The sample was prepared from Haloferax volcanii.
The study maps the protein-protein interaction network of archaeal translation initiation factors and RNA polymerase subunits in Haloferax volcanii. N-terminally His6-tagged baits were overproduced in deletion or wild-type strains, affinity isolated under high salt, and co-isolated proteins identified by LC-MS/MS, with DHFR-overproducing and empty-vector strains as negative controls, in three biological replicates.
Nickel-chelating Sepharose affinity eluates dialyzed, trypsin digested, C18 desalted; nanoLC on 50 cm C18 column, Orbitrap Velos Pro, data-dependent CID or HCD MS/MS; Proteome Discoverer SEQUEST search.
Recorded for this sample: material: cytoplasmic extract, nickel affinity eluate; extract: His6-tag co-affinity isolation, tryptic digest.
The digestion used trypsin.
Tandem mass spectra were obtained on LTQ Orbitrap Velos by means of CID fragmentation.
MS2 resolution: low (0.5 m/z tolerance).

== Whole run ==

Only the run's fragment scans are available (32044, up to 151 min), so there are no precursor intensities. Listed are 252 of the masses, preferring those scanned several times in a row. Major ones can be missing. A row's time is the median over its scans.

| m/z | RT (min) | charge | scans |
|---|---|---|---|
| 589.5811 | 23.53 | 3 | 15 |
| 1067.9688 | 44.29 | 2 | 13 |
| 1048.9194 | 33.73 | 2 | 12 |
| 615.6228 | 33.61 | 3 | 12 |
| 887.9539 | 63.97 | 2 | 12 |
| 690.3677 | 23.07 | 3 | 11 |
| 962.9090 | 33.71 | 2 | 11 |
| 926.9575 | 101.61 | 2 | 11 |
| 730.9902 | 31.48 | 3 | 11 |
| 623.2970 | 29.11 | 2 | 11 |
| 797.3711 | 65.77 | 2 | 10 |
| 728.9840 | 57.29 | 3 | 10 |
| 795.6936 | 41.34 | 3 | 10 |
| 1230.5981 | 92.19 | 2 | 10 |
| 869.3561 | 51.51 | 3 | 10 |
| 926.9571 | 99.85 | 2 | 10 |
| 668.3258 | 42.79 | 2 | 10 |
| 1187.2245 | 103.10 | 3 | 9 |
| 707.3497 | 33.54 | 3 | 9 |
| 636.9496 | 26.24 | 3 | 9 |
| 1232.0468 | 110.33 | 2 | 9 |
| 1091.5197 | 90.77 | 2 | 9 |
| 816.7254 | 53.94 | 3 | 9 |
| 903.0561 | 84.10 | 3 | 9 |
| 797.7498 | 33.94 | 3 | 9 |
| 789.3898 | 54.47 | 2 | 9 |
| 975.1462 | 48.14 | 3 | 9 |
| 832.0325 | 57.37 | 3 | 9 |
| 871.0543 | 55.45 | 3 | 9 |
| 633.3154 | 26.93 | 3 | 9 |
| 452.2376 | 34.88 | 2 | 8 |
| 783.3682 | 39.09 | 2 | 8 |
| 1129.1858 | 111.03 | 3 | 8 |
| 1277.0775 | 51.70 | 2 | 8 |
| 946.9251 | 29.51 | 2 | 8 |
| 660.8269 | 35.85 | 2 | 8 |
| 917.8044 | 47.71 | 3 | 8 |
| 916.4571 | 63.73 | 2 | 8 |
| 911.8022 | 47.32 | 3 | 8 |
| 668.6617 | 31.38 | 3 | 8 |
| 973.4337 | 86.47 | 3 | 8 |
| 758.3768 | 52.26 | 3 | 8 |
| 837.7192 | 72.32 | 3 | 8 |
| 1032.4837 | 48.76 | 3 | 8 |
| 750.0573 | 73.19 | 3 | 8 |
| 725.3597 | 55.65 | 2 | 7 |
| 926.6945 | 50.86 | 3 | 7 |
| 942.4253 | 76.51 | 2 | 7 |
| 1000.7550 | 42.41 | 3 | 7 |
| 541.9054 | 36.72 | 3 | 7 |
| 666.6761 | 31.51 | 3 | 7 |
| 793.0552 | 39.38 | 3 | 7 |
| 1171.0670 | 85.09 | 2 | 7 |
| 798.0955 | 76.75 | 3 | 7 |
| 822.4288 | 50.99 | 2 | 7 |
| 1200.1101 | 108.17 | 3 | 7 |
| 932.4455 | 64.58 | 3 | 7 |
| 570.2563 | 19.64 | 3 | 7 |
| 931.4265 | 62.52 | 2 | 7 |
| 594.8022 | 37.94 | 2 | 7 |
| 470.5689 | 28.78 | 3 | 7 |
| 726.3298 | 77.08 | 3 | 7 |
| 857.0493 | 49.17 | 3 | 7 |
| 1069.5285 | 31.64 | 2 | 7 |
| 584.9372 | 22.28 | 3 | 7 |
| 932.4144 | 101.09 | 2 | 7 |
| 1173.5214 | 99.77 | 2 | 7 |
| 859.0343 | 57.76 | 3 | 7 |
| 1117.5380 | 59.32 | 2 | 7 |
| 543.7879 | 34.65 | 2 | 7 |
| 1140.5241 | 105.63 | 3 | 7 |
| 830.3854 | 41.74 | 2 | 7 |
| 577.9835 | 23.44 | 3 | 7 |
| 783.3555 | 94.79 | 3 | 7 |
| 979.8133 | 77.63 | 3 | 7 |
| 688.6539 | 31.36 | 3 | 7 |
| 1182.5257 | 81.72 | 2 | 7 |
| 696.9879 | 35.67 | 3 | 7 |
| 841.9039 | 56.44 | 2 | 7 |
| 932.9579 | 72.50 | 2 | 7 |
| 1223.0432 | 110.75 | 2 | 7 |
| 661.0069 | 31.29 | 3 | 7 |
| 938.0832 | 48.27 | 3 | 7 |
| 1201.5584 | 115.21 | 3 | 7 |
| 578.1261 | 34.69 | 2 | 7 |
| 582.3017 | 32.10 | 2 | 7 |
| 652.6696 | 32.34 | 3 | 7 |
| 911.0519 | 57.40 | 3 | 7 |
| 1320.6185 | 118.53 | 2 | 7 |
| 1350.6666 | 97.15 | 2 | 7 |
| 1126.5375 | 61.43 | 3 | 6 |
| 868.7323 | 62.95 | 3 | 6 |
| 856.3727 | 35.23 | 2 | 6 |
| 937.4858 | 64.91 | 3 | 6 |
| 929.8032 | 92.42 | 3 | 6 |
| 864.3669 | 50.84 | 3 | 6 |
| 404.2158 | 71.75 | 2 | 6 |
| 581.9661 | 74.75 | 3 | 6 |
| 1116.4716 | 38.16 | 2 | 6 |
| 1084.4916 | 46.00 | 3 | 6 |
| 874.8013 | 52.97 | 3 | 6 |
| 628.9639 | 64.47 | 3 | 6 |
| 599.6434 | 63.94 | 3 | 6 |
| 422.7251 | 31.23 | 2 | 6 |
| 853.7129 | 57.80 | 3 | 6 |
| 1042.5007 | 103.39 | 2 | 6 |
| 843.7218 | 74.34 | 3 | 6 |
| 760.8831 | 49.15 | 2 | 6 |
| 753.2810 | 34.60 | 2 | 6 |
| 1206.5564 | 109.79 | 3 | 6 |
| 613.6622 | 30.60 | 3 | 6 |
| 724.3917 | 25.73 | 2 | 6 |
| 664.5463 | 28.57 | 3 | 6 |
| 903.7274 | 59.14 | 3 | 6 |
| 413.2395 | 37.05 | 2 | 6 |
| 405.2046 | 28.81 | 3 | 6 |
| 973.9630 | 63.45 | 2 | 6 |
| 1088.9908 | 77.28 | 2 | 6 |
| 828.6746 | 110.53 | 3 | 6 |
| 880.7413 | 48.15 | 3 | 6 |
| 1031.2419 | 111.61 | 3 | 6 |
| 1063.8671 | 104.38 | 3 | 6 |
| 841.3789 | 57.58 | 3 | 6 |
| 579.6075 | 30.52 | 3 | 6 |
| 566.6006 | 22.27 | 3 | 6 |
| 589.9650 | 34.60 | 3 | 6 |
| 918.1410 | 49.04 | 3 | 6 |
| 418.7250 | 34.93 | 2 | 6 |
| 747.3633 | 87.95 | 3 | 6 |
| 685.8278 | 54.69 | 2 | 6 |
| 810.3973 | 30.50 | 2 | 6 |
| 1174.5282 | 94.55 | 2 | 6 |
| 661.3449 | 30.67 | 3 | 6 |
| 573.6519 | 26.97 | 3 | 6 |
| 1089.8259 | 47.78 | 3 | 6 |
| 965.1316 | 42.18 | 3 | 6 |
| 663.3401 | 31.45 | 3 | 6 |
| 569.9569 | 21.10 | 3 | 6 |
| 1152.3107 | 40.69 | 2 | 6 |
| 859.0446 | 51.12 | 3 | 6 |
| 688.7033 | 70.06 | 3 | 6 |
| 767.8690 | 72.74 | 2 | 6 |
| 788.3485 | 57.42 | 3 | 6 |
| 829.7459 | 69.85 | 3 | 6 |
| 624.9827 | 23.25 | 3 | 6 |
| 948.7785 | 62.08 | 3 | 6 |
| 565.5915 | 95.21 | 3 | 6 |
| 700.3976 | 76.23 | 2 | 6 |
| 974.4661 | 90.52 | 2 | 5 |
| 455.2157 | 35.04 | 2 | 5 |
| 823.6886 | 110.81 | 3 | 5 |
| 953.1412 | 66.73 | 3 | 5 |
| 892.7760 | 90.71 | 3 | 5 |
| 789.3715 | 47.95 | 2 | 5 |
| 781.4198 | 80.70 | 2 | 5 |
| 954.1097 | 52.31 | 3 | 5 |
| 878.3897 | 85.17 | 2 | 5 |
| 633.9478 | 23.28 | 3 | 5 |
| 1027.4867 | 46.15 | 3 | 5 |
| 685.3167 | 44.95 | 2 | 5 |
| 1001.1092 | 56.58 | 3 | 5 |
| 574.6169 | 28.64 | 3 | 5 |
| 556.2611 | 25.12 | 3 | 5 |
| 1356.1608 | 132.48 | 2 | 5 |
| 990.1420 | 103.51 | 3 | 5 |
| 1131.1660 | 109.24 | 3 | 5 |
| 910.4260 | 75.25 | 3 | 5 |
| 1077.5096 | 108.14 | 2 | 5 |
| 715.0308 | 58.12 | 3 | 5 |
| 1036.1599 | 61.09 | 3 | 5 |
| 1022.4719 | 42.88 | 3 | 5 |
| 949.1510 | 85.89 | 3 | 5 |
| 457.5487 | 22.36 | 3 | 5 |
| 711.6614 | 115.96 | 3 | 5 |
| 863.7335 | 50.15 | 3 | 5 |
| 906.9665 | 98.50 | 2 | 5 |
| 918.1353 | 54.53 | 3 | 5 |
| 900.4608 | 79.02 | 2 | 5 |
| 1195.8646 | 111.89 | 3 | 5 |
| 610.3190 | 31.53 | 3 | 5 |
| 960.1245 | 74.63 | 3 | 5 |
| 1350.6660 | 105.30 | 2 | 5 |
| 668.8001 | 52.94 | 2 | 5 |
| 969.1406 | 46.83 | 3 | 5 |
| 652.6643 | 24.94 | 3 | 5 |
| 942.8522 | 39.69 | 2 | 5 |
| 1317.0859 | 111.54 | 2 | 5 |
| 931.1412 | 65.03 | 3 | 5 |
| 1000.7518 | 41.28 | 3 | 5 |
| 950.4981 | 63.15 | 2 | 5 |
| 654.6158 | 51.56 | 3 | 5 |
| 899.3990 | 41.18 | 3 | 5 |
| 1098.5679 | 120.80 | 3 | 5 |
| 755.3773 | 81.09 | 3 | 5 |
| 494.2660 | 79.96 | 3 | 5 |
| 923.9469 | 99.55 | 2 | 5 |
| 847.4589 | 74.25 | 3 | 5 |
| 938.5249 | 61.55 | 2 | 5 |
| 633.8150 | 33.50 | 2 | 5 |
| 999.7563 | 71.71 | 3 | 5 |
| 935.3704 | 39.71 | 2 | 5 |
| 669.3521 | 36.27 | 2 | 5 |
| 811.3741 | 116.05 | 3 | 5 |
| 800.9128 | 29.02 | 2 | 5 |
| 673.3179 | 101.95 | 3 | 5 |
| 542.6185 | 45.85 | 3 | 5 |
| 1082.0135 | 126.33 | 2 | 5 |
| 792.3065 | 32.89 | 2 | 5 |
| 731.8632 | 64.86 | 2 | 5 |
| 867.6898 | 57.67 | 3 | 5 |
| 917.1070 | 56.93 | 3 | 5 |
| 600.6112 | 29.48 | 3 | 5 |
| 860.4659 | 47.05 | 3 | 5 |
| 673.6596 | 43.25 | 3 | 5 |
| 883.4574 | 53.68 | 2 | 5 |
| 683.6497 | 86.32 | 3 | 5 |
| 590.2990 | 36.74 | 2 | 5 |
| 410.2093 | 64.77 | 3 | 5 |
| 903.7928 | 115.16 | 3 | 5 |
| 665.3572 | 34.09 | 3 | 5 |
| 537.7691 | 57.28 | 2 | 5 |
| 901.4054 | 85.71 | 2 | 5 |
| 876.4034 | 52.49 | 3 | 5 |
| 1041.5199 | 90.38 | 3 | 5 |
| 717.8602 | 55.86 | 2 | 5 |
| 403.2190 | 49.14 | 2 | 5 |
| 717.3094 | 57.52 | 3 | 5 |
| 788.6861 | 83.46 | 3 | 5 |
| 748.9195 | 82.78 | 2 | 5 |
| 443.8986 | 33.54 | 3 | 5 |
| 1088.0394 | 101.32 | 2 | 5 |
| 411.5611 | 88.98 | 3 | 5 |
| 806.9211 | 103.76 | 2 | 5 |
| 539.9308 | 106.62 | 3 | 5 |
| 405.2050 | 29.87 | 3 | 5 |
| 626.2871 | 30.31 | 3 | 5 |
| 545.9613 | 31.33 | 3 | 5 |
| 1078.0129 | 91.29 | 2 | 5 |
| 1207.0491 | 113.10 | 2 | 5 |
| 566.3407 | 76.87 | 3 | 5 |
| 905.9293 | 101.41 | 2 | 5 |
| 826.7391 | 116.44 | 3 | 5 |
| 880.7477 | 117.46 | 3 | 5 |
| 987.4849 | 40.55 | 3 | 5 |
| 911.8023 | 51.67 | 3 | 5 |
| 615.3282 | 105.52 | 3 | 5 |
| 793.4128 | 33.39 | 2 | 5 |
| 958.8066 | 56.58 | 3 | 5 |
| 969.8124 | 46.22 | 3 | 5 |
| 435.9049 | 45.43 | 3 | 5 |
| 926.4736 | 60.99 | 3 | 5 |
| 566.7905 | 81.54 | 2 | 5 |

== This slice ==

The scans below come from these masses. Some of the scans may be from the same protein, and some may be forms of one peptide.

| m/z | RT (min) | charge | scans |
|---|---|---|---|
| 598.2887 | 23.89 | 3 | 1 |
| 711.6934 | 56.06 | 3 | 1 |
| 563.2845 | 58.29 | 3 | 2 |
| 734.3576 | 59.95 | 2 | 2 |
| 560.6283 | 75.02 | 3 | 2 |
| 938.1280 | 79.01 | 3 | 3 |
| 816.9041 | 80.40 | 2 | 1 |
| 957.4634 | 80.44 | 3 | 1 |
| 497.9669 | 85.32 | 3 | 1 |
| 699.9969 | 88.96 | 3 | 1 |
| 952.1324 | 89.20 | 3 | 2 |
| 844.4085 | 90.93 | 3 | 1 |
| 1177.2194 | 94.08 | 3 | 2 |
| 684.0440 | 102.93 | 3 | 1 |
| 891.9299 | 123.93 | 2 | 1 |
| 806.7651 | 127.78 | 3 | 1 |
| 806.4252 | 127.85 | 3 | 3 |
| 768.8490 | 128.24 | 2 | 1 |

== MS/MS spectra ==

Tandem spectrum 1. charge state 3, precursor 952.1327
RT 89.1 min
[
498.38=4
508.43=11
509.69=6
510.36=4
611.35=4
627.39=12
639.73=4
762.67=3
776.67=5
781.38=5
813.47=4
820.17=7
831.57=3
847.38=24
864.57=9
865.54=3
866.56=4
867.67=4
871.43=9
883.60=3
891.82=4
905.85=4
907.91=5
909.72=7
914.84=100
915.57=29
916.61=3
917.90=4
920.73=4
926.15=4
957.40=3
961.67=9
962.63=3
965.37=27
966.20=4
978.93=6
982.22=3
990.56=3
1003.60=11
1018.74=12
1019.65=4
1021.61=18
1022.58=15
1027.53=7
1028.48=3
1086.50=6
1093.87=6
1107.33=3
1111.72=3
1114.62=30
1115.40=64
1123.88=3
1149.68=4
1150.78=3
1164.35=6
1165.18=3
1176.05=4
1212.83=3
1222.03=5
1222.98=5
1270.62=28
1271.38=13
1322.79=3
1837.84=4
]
Match: [+42.0106]-SDAPDVGELTPPNRTLMGPGPSDVHPR 0.99
What each peak is:
  508.43 y4
  627.39 b6
  813.47 b8
  847.38 y24+++
  864.57 y8
  865.54 y8 13C
  914.84 y17++
  961.67 y9
  962.63 y9 13C
  965.37 y18++
  1018.74 y10
  1019.65 y10 13C
  1021.61 y19++
  1027.53 b10
  1028.48 b10 13C
  1114.62 y21++
  1149.68 y11
  1164.35 y22++
  1212.83 y23-H2O++
  1270.62 y24++

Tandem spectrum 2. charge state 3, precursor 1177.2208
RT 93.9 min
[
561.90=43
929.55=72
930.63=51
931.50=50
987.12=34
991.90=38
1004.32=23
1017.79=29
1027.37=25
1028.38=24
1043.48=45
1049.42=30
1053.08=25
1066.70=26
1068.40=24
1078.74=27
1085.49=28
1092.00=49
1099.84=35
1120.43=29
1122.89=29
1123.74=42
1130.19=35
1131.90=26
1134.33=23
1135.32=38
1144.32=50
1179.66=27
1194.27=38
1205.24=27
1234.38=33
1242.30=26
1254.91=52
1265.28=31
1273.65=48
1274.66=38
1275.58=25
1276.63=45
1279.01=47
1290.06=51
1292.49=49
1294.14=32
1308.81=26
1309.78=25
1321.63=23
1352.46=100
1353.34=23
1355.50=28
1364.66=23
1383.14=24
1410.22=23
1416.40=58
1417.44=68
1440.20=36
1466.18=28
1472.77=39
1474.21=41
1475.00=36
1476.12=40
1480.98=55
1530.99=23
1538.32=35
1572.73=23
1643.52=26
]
Match: unidentified

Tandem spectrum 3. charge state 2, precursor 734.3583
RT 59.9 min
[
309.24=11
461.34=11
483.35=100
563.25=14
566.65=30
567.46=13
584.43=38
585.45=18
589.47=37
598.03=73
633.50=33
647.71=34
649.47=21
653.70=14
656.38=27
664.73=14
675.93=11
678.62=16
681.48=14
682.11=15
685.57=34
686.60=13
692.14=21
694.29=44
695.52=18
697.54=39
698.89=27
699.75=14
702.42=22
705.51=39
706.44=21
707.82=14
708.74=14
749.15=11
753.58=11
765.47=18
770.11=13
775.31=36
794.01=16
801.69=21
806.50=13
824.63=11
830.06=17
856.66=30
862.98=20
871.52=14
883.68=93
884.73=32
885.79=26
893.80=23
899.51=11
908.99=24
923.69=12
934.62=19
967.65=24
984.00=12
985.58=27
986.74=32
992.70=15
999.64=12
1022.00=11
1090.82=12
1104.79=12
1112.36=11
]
Match: SDAPDVGELTPPNR 0.90
What each peak is:
  483.35 y4
  584.43 y5
  598.03 y11++
  633.50 y12++
  697.54 y6
  883.68 y8
  884.73 y8 13C
  967.65 b10-H2O
  985.58 b10

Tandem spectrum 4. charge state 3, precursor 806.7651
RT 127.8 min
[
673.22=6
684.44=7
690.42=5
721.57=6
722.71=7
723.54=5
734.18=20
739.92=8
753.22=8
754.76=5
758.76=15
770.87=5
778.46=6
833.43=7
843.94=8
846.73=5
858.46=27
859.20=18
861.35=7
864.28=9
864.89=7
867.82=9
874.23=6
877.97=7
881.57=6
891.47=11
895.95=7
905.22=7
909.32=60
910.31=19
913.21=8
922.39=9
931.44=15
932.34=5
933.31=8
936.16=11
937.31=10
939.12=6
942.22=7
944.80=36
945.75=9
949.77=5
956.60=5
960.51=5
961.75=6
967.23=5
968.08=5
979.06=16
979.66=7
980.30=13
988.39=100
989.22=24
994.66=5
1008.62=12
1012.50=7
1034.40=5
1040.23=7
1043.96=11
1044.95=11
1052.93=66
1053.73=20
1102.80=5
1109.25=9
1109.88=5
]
Match: EAIESATEAATMIVRIDDVIAAK picked at isotope +1 0.70
What each peak is:
  758.76 y14++
  858.46 y16++
  909.32 y17++
  944.80 y18++
  988.39 y19++
  1008.62 b19++
  1052.93 y20++
  1109.25 y21++

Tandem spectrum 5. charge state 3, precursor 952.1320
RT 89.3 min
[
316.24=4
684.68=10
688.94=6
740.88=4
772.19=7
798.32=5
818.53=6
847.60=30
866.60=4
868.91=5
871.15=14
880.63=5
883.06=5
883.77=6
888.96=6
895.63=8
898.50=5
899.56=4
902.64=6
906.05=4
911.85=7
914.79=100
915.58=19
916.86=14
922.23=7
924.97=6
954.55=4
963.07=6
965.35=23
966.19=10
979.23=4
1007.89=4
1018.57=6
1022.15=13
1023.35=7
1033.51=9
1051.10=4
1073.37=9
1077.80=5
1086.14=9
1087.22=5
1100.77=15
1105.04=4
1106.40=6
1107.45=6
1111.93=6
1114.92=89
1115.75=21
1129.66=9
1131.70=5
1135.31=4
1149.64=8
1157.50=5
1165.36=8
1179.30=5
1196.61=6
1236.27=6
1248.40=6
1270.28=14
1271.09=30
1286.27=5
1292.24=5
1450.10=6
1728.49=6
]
The same precursor as scan 1 and at about the same time. Shared peaks include that scan's y10, y11, y17++, y18++, y21++ and y24++.
Match: [+42.0106]-SDAPDVGELTPPNRTLMGPGPSDVHPR 0.90
What each peak is:
  316.24 b3
  871.15 y25+++
  914.79 y17++
  965.35 y18++
  1018.57 y10
  1073.37 b21++
  1086.14 y20++
  1114.92 y21++
  1149.64 y11
  1270.28 y24++
  1292.24 b25++

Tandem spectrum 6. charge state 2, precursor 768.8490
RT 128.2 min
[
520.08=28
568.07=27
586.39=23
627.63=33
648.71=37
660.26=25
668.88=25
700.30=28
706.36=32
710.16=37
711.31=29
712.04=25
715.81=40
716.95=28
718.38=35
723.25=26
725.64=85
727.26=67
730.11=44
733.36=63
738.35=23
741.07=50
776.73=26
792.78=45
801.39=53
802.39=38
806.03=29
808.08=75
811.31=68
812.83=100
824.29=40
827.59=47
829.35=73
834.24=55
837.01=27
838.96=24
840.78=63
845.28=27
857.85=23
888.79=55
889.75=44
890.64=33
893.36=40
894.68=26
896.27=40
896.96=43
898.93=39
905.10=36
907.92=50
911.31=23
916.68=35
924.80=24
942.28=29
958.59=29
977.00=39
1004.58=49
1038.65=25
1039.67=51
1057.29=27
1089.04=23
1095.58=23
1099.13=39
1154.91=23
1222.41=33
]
Match: unassigned

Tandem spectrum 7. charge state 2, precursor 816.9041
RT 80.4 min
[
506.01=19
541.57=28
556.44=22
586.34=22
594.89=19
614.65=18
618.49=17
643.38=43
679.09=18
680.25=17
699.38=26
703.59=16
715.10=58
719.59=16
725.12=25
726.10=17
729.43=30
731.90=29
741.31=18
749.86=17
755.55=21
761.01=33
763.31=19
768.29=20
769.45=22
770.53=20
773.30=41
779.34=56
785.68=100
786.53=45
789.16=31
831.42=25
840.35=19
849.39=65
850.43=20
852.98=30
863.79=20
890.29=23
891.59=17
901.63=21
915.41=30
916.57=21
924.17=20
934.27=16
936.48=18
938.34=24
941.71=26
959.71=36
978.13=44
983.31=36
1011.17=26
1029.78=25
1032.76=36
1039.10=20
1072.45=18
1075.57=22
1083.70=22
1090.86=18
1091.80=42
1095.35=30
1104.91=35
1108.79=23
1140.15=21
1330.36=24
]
Match: none found

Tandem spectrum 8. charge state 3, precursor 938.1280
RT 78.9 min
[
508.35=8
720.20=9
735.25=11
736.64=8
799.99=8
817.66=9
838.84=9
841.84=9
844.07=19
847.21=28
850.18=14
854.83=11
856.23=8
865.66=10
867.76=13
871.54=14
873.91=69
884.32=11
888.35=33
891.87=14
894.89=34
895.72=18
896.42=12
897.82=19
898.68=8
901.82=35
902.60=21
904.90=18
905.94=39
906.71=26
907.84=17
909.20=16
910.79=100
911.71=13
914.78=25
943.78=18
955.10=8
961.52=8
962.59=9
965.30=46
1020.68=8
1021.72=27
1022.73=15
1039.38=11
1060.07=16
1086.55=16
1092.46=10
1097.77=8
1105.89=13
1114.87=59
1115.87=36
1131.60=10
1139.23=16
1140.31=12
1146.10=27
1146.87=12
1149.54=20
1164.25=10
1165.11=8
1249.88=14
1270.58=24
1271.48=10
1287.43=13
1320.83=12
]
Relative to scan 5, the neutral mass is about 42.01 Da lighter. The peaks in common include scan 5's y11, y17++, y18++ and y21++.
Match: SDAPDVGELTPPNRTLMGPGPSDVHPR 0.99
What each peak is:
  508.35 y4
  817.66 y15++
  856.23 a9
  884.32 b9
  914.78 y17++
  961.52 y9
  965.30 y18++
  1021.72 y19++
  1086.55 y20++ or b22-H2O++
  1114.87 y21++
  1149.54 y11
  1164.25 y22++

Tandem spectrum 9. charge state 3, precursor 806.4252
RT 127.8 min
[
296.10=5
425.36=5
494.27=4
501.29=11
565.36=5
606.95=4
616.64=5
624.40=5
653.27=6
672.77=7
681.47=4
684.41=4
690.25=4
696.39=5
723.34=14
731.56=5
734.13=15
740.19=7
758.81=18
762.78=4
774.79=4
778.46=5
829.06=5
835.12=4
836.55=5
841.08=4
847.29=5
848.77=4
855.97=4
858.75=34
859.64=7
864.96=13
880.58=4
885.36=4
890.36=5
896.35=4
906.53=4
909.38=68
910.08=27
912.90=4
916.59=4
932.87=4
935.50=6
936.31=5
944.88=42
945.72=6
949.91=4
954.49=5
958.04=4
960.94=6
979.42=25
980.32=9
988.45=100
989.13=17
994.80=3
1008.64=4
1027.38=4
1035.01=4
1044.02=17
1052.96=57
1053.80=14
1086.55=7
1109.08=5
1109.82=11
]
Match: EAIESATEAATMIVRIDDVIAAK 0.99
What each peak is:
  501.29 y5
  606.95 y11++
  684.41 b7-H2O
  723.34 y13++
  758.81 y14++
  858.75 y16++
  909.38 y17++
  944.88 y18++
  979.42 y19-H2O++ or y19-NH3++
  988.45 y19++
  1008.64 b19++
  1044.02 y20-NH3++ or y20-H2O++
  1052.96 y20++
  1109.08 y21++

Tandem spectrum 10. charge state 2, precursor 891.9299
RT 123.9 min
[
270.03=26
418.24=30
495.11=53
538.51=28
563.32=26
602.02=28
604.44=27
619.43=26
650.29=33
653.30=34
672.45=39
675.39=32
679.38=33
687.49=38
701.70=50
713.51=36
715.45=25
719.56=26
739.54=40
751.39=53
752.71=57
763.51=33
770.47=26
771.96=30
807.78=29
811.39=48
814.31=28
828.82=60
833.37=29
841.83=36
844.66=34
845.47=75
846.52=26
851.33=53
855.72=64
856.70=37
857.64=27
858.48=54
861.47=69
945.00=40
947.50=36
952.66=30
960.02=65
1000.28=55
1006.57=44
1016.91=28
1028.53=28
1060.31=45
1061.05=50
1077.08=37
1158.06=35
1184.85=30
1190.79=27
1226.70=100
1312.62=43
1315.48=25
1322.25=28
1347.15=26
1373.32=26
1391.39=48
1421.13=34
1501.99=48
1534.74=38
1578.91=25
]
Match: unidentified

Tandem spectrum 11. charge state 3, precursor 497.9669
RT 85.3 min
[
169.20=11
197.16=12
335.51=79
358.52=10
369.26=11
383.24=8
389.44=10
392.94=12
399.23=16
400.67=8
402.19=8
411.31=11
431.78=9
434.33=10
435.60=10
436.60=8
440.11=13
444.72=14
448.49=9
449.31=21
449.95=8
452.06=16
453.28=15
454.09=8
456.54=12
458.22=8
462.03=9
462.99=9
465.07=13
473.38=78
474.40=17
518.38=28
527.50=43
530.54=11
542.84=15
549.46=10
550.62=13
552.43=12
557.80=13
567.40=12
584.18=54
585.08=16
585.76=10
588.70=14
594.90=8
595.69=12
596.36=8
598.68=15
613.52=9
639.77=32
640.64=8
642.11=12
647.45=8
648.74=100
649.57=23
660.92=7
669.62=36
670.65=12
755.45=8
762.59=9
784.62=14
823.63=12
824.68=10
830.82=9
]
Match: PVELGVIDPVAVKR 0.99
What each peak is:
  169.20 a2
  197.16 b2
  335.51 y6++
  392.94 y7++
  402.19 y3
  449.31 y8++
  473.38 y4
  474.40 y4 13C
  527.50 y10++
  584.18 y11++
  648.74 y12++
  669.62 y6
  670.65 y6 13C
  784.62 y7
  823.63 b8

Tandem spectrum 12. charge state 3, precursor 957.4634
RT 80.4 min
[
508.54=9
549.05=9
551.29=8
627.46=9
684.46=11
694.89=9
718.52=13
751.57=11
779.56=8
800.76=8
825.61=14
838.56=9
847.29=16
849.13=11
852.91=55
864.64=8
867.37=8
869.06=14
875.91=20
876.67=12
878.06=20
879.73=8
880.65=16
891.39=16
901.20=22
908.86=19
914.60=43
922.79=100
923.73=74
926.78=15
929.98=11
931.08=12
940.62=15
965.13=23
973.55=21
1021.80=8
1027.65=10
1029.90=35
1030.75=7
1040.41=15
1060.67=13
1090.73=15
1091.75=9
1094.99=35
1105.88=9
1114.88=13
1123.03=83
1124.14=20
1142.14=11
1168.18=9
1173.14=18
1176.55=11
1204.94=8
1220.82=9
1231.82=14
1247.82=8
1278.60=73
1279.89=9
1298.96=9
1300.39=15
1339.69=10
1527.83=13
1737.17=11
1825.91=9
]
Compared with scan 1, this peptide measures about 15.99 Da heavier. Shared peaks include that scan's y8. Moved by the same mass, divided by the ion's charge: that scan's y17++ to 922.79, y19++ to 1029.90, y21++ to 1123.03.
Match: [+42.0106]-SDAPDVGELTPPNRTLM[+15.9949]GPGPSDVHPR 0.90
What each peak is:
  684.46 b7
  825.61 y15++
  864.64 y8
  867.37 b25+++
  914.60 y26+++
  922.79 y17++
  926.78 b17++
  1029.90 y19++
  1123.03 y21++
  1173.14 b23-H2O++
  1220.82 y23-H2O++
  1231.82 b24++
  1278.60 y12
  1300.39 b25++
  1339.69 b26-H2O++

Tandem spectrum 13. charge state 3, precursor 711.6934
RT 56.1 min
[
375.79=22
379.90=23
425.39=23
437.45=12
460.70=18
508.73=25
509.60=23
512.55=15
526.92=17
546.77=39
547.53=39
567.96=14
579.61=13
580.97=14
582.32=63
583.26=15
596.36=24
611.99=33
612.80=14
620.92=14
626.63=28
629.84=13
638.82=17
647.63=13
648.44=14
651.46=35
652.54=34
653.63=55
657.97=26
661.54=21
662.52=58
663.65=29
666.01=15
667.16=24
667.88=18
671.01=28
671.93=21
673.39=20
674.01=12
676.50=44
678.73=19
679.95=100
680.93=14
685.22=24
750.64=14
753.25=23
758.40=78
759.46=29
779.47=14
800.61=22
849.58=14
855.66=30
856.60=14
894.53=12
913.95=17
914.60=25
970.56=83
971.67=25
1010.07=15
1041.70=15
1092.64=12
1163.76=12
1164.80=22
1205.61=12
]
Match: DRIEHVVAGDAPDPGATVTGR 0.99
What each peak is:
  375.79 b6++
  379.90 y8++
  425.39 b7++
  437.45 y9++
  546.77 b10++
  582.32 b11++
  651.46 b5
  661.54 y7
  758.40 y8
  759.46 y8 13C
  849.58 b7
  970.56 y10
  971.67 y10 13C
  1041.70 y11
  1092.64 b10
  1163.76 b11

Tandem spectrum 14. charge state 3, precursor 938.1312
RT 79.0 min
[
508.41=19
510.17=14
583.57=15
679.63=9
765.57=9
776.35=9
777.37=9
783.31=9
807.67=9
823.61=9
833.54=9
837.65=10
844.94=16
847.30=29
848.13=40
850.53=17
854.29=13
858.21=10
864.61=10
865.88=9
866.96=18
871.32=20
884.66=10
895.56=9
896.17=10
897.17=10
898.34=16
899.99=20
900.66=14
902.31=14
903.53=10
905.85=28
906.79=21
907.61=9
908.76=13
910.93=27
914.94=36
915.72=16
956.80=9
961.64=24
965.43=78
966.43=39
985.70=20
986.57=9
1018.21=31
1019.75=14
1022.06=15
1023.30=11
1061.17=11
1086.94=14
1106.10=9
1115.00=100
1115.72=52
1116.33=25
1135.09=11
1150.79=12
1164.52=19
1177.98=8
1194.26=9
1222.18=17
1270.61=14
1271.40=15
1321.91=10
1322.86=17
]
Same precursor as scan 8 and at about the same time. The peaks in common include that scan's b9, y4, y9, y17++, y18++, y21++ and y22++.
Match: SDAPDVGELTPPNRTLMGPGPSDVHPR 0.99
What each peak is:
  508.41 y4
  807.67 y7
  848.13 b25+++
  864.61 y8
  884.66 b9
  898.34 b17++
  914.94 y17++
  961.64 y9
  965.43 y18++
  985.70 b10
  986.57 b10 13C
  1115.00 y21++
  1164.52 y22++
  1271.40 b25++

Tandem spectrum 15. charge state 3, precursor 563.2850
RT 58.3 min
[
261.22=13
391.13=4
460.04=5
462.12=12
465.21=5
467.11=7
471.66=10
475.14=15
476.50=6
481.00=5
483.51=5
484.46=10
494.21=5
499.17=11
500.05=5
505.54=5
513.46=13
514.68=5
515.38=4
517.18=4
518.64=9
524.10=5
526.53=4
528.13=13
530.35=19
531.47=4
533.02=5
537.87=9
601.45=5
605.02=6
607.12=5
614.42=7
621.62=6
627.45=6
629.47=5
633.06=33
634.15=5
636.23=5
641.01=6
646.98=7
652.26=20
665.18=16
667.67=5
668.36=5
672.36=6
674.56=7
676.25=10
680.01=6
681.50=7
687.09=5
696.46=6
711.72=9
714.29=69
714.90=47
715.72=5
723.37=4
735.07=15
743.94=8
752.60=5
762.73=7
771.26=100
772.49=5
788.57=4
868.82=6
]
Match: TTQGSAHERVNFVLE 0.30
What each peak is:
  261.22 y2
  475.14 b5
  528.13 b6-H2O
  665.18 b12++ or b7-H2O
  714.29 b13++
  771.26 b14++

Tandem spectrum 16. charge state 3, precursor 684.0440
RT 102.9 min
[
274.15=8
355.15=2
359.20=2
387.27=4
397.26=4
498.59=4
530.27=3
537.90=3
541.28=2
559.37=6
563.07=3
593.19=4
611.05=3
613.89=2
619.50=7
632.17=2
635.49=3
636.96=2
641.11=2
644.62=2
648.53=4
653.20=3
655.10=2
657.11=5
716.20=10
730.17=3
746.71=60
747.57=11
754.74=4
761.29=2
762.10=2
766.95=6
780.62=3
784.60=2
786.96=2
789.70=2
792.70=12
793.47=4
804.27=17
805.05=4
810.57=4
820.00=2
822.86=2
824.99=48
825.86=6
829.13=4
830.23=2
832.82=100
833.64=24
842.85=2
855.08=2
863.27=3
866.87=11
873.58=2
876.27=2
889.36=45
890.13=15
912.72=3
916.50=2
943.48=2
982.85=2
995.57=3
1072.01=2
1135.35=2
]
Match: SGEIGDPVELGVIDPVAVKR 0.90
What each peak is:
  274.15 b3
  387.27 b4
  559.37 b6
  648.53 y12++
  746.71 y14++
  784.60 y7
  804.27 y15++
  824.99 b17++
  832.82 y16++
  889.36 y17++

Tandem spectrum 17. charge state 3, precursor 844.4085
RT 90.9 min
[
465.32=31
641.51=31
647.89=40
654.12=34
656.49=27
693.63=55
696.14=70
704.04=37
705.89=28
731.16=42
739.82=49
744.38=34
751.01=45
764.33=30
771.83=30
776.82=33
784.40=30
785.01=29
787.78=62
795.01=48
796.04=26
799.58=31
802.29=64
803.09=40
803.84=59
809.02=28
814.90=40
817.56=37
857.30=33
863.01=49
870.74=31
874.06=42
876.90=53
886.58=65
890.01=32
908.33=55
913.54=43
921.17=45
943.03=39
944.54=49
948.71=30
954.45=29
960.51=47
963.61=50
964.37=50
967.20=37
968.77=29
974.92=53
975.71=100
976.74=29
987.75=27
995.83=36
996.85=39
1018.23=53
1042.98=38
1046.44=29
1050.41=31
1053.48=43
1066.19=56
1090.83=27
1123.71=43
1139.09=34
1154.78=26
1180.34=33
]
Match: no peptide assigned

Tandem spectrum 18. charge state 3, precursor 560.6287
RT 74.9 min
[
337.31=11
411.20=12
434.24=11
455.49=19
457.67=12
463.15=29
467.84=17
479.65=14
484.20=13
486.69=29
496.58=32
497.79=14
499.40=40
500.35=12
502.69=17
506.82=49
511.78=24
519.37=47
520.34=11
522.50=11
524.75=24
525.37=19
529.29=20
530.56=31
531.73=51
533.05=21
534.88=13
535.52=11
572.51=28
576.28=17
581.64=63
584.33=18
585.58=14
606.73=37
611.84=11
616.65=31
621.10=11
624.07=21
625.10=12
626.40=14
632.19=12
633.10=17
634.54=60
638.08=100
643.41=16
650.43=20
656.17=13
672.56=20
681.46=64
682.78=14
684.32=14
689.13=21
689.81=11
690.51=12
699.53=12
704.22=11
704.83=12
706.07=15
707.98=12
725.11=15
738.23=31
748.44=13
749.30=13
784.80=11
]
Match: ARYETEGLAGIISSGR 0.98
What each peak is:
  496.58 b9++
  519.37 y5
  524.75 b10++
  530.56 y11++
  581.64 b11++
  638.08 b12++
  681.46 b13++
  725.11 b14++

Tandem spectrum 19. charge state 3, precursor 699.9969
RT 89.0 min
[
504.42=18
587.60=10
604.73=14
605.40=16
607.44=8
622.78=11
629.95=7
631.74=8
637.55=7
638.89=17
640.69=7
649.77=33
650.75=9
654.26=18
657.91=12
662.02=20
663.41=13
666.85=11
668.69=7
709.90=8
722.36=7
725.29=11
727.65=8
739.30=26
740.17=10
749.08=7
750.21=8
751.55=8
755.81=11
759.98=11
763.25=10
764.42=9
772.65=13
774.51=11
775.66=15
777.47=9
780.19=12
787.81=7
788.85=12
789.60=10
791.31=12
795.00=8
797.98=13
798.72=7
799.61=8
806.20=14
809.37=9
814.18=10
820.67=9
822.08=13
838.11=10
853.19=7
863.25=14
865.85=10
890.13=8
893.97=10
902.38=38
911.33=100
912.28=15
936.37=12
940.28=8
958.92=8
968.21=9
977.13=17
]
Match: YLDDATTHEFEATVETVR picked at isotope +1 0.30
What each peak is:
  504.42 y4
  662.02 b11++
  709.90 y12++
  775.66 y7
  911.33 y16++

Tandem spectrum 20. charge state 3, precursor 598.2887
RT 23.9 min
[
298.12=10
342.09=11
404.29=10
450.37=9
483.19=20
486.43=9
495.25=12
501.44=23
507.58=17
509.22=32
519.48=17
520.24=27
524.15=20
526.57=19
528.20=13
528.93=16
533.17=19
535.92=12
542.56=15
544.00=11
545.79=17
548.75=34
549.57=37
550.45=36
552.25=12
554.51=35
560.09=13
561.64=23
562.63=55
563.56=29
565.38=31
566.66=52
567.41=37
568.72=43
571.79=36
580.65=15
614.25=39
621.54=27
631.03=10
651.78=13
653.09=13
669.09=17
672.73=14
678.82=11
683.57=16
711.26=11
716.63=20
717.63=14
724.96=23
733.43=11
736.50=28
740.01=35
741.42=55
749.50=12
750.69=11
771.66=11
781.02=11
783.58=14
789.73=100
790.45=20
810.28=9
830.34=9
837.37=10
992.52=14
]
Match: SKTSYPGHGHPGPEWR 0.65
What each peak is:
  404.29 b4
  565.38 y10++
  614.25 y11++
  741.42 y6
  789.73 y14++

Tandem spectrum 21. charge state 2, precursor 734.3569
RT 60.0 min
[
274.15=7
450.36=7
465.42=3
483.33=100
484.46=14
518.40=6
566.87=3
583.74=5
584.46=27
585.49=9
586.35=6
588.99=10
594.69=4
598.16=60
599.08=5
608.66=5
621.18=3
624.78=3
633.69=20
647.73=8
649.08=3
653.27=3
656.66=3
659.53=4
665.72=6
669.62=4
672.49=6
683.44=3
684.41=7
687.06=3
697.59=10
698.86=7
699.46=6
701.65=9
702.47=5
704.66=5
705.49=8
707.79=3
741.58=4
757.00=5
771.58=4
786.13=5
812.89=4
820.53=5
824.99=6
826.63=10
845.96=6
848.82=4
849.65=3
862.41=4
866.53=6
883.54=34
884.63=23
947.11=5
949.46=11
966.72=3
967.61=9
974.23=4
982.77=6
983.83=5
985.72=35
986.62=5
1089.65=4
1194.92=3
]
The same precursor as scan 3 and at about the same time. Recurring here: that scan's b10, y4, y5, y6, y8, y11++ and y12++.
Match: SDAPDVGELTPPNR 0.99
What each peak is:
  274.15 b3
  465.42 y4-H2O
  483.33 y4
  484.46 y4 13C
  584.46 y5
  588.99 y11-H2O++
  598.16 y11++
  633.69 y12++
  697.59 y6
  771.58 b8
  826.63 y7
  883.54 y8
  967.61 b10-H2O
  982.77 y9
  983.83 y9 13C
  985.72 b10
  986.62 b10 13C
  1194.92 y11

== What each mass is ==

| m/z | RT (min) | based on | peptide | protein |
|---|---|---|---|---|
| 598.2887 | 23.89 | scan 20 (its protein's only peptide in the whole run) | SKTSYPGHGHPGPEWR (uncertain) | Small CPxCG-related zinc finger protein (A0A8T5C0N0), if the peptide is right (rests on one peptide) |
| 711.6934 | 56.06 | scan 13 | DRIEHVVAGDAPDPGATVTGR | Alanyl-tRNA editing protein (A0A8T5CHE6) |
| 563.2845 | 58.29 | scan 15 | TTQGSAHERVNFVLE (only a guess) | Alanyl-tRNA editing protein (A0A8T5CHE6), if the peptide is right |
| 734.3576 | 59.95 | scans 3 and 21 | SDAPDVGELTPPNR | Alanine--glyoxylate aminotransferase family protein (A0A6C0UX50) |
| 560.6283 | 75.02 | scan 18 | ARYETEGLAGIISSGR | cct3 |
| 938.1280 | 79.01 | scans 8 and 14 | SDAPDVGELTPPNRTLMGPGPSDVHPR | Alanine--glyoxylate aminotransferase family protein (A0A6C0UX50) |
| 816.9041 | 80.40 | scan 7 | unlabelled | - |
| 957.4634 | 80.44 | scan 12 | [+42.0106]-SDAPDVGELTPPNRTLM[+15.9949]GPGPSDVHPR | Alanine--glyoxylate aminotransferase family protein (A0A6C0UX50) |
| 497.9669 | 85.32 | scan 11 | PVELGVIDPVAVKR | cct3 |
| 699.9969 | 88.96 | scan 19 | YLDDATTHEFEATVETVR picked at isotope +1 (only a guess) | Alanyl-tRNA editing protein (A0A8T5CHE6), if the peptide is right |
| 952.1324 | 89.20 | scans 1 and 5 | [+42.0106]-SDAPDVGELTPPNRTLMGPGPSDVHPR | Alanine--glyoxylate aminotransferase family protein (A0A6C0UX50) |
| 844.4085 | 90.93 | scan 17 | unlabelled | - |
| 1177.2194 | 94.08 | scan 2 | unlabelled | - |
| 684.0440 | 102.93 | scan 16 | SGEIGDPVELGVIDPVAVKR | cct3 |
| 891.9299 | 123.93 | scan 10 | unlabelled | - |
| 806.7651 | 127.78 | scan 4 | EAIESATEAATMIVRIDDVIAAK picked at isotope +1 (uncertain) | cct3, if the peptide is right |
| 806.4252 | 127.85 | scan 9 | EAIESATEAATMIVRIDDVIAAK | cct3 |
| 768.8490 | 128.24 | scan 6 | unlabelled | - |

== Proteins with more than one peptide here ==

- Scans 1, 3, 5, 8, 12, 14 and 21: 2 peptides of Alanine--glyoxylate aminotransferase family protein (FQA18_13340, A0A6C0UX50). These scans cover residues 2-28 of its 395 residues.
- Scans 9, 11, 16 and 18: 4 peptides of Thermosome subunit 3 (cct3, Q9HHA2). These scans cover residues 466-524 of its 524 residues. Scan 4 may belong here too.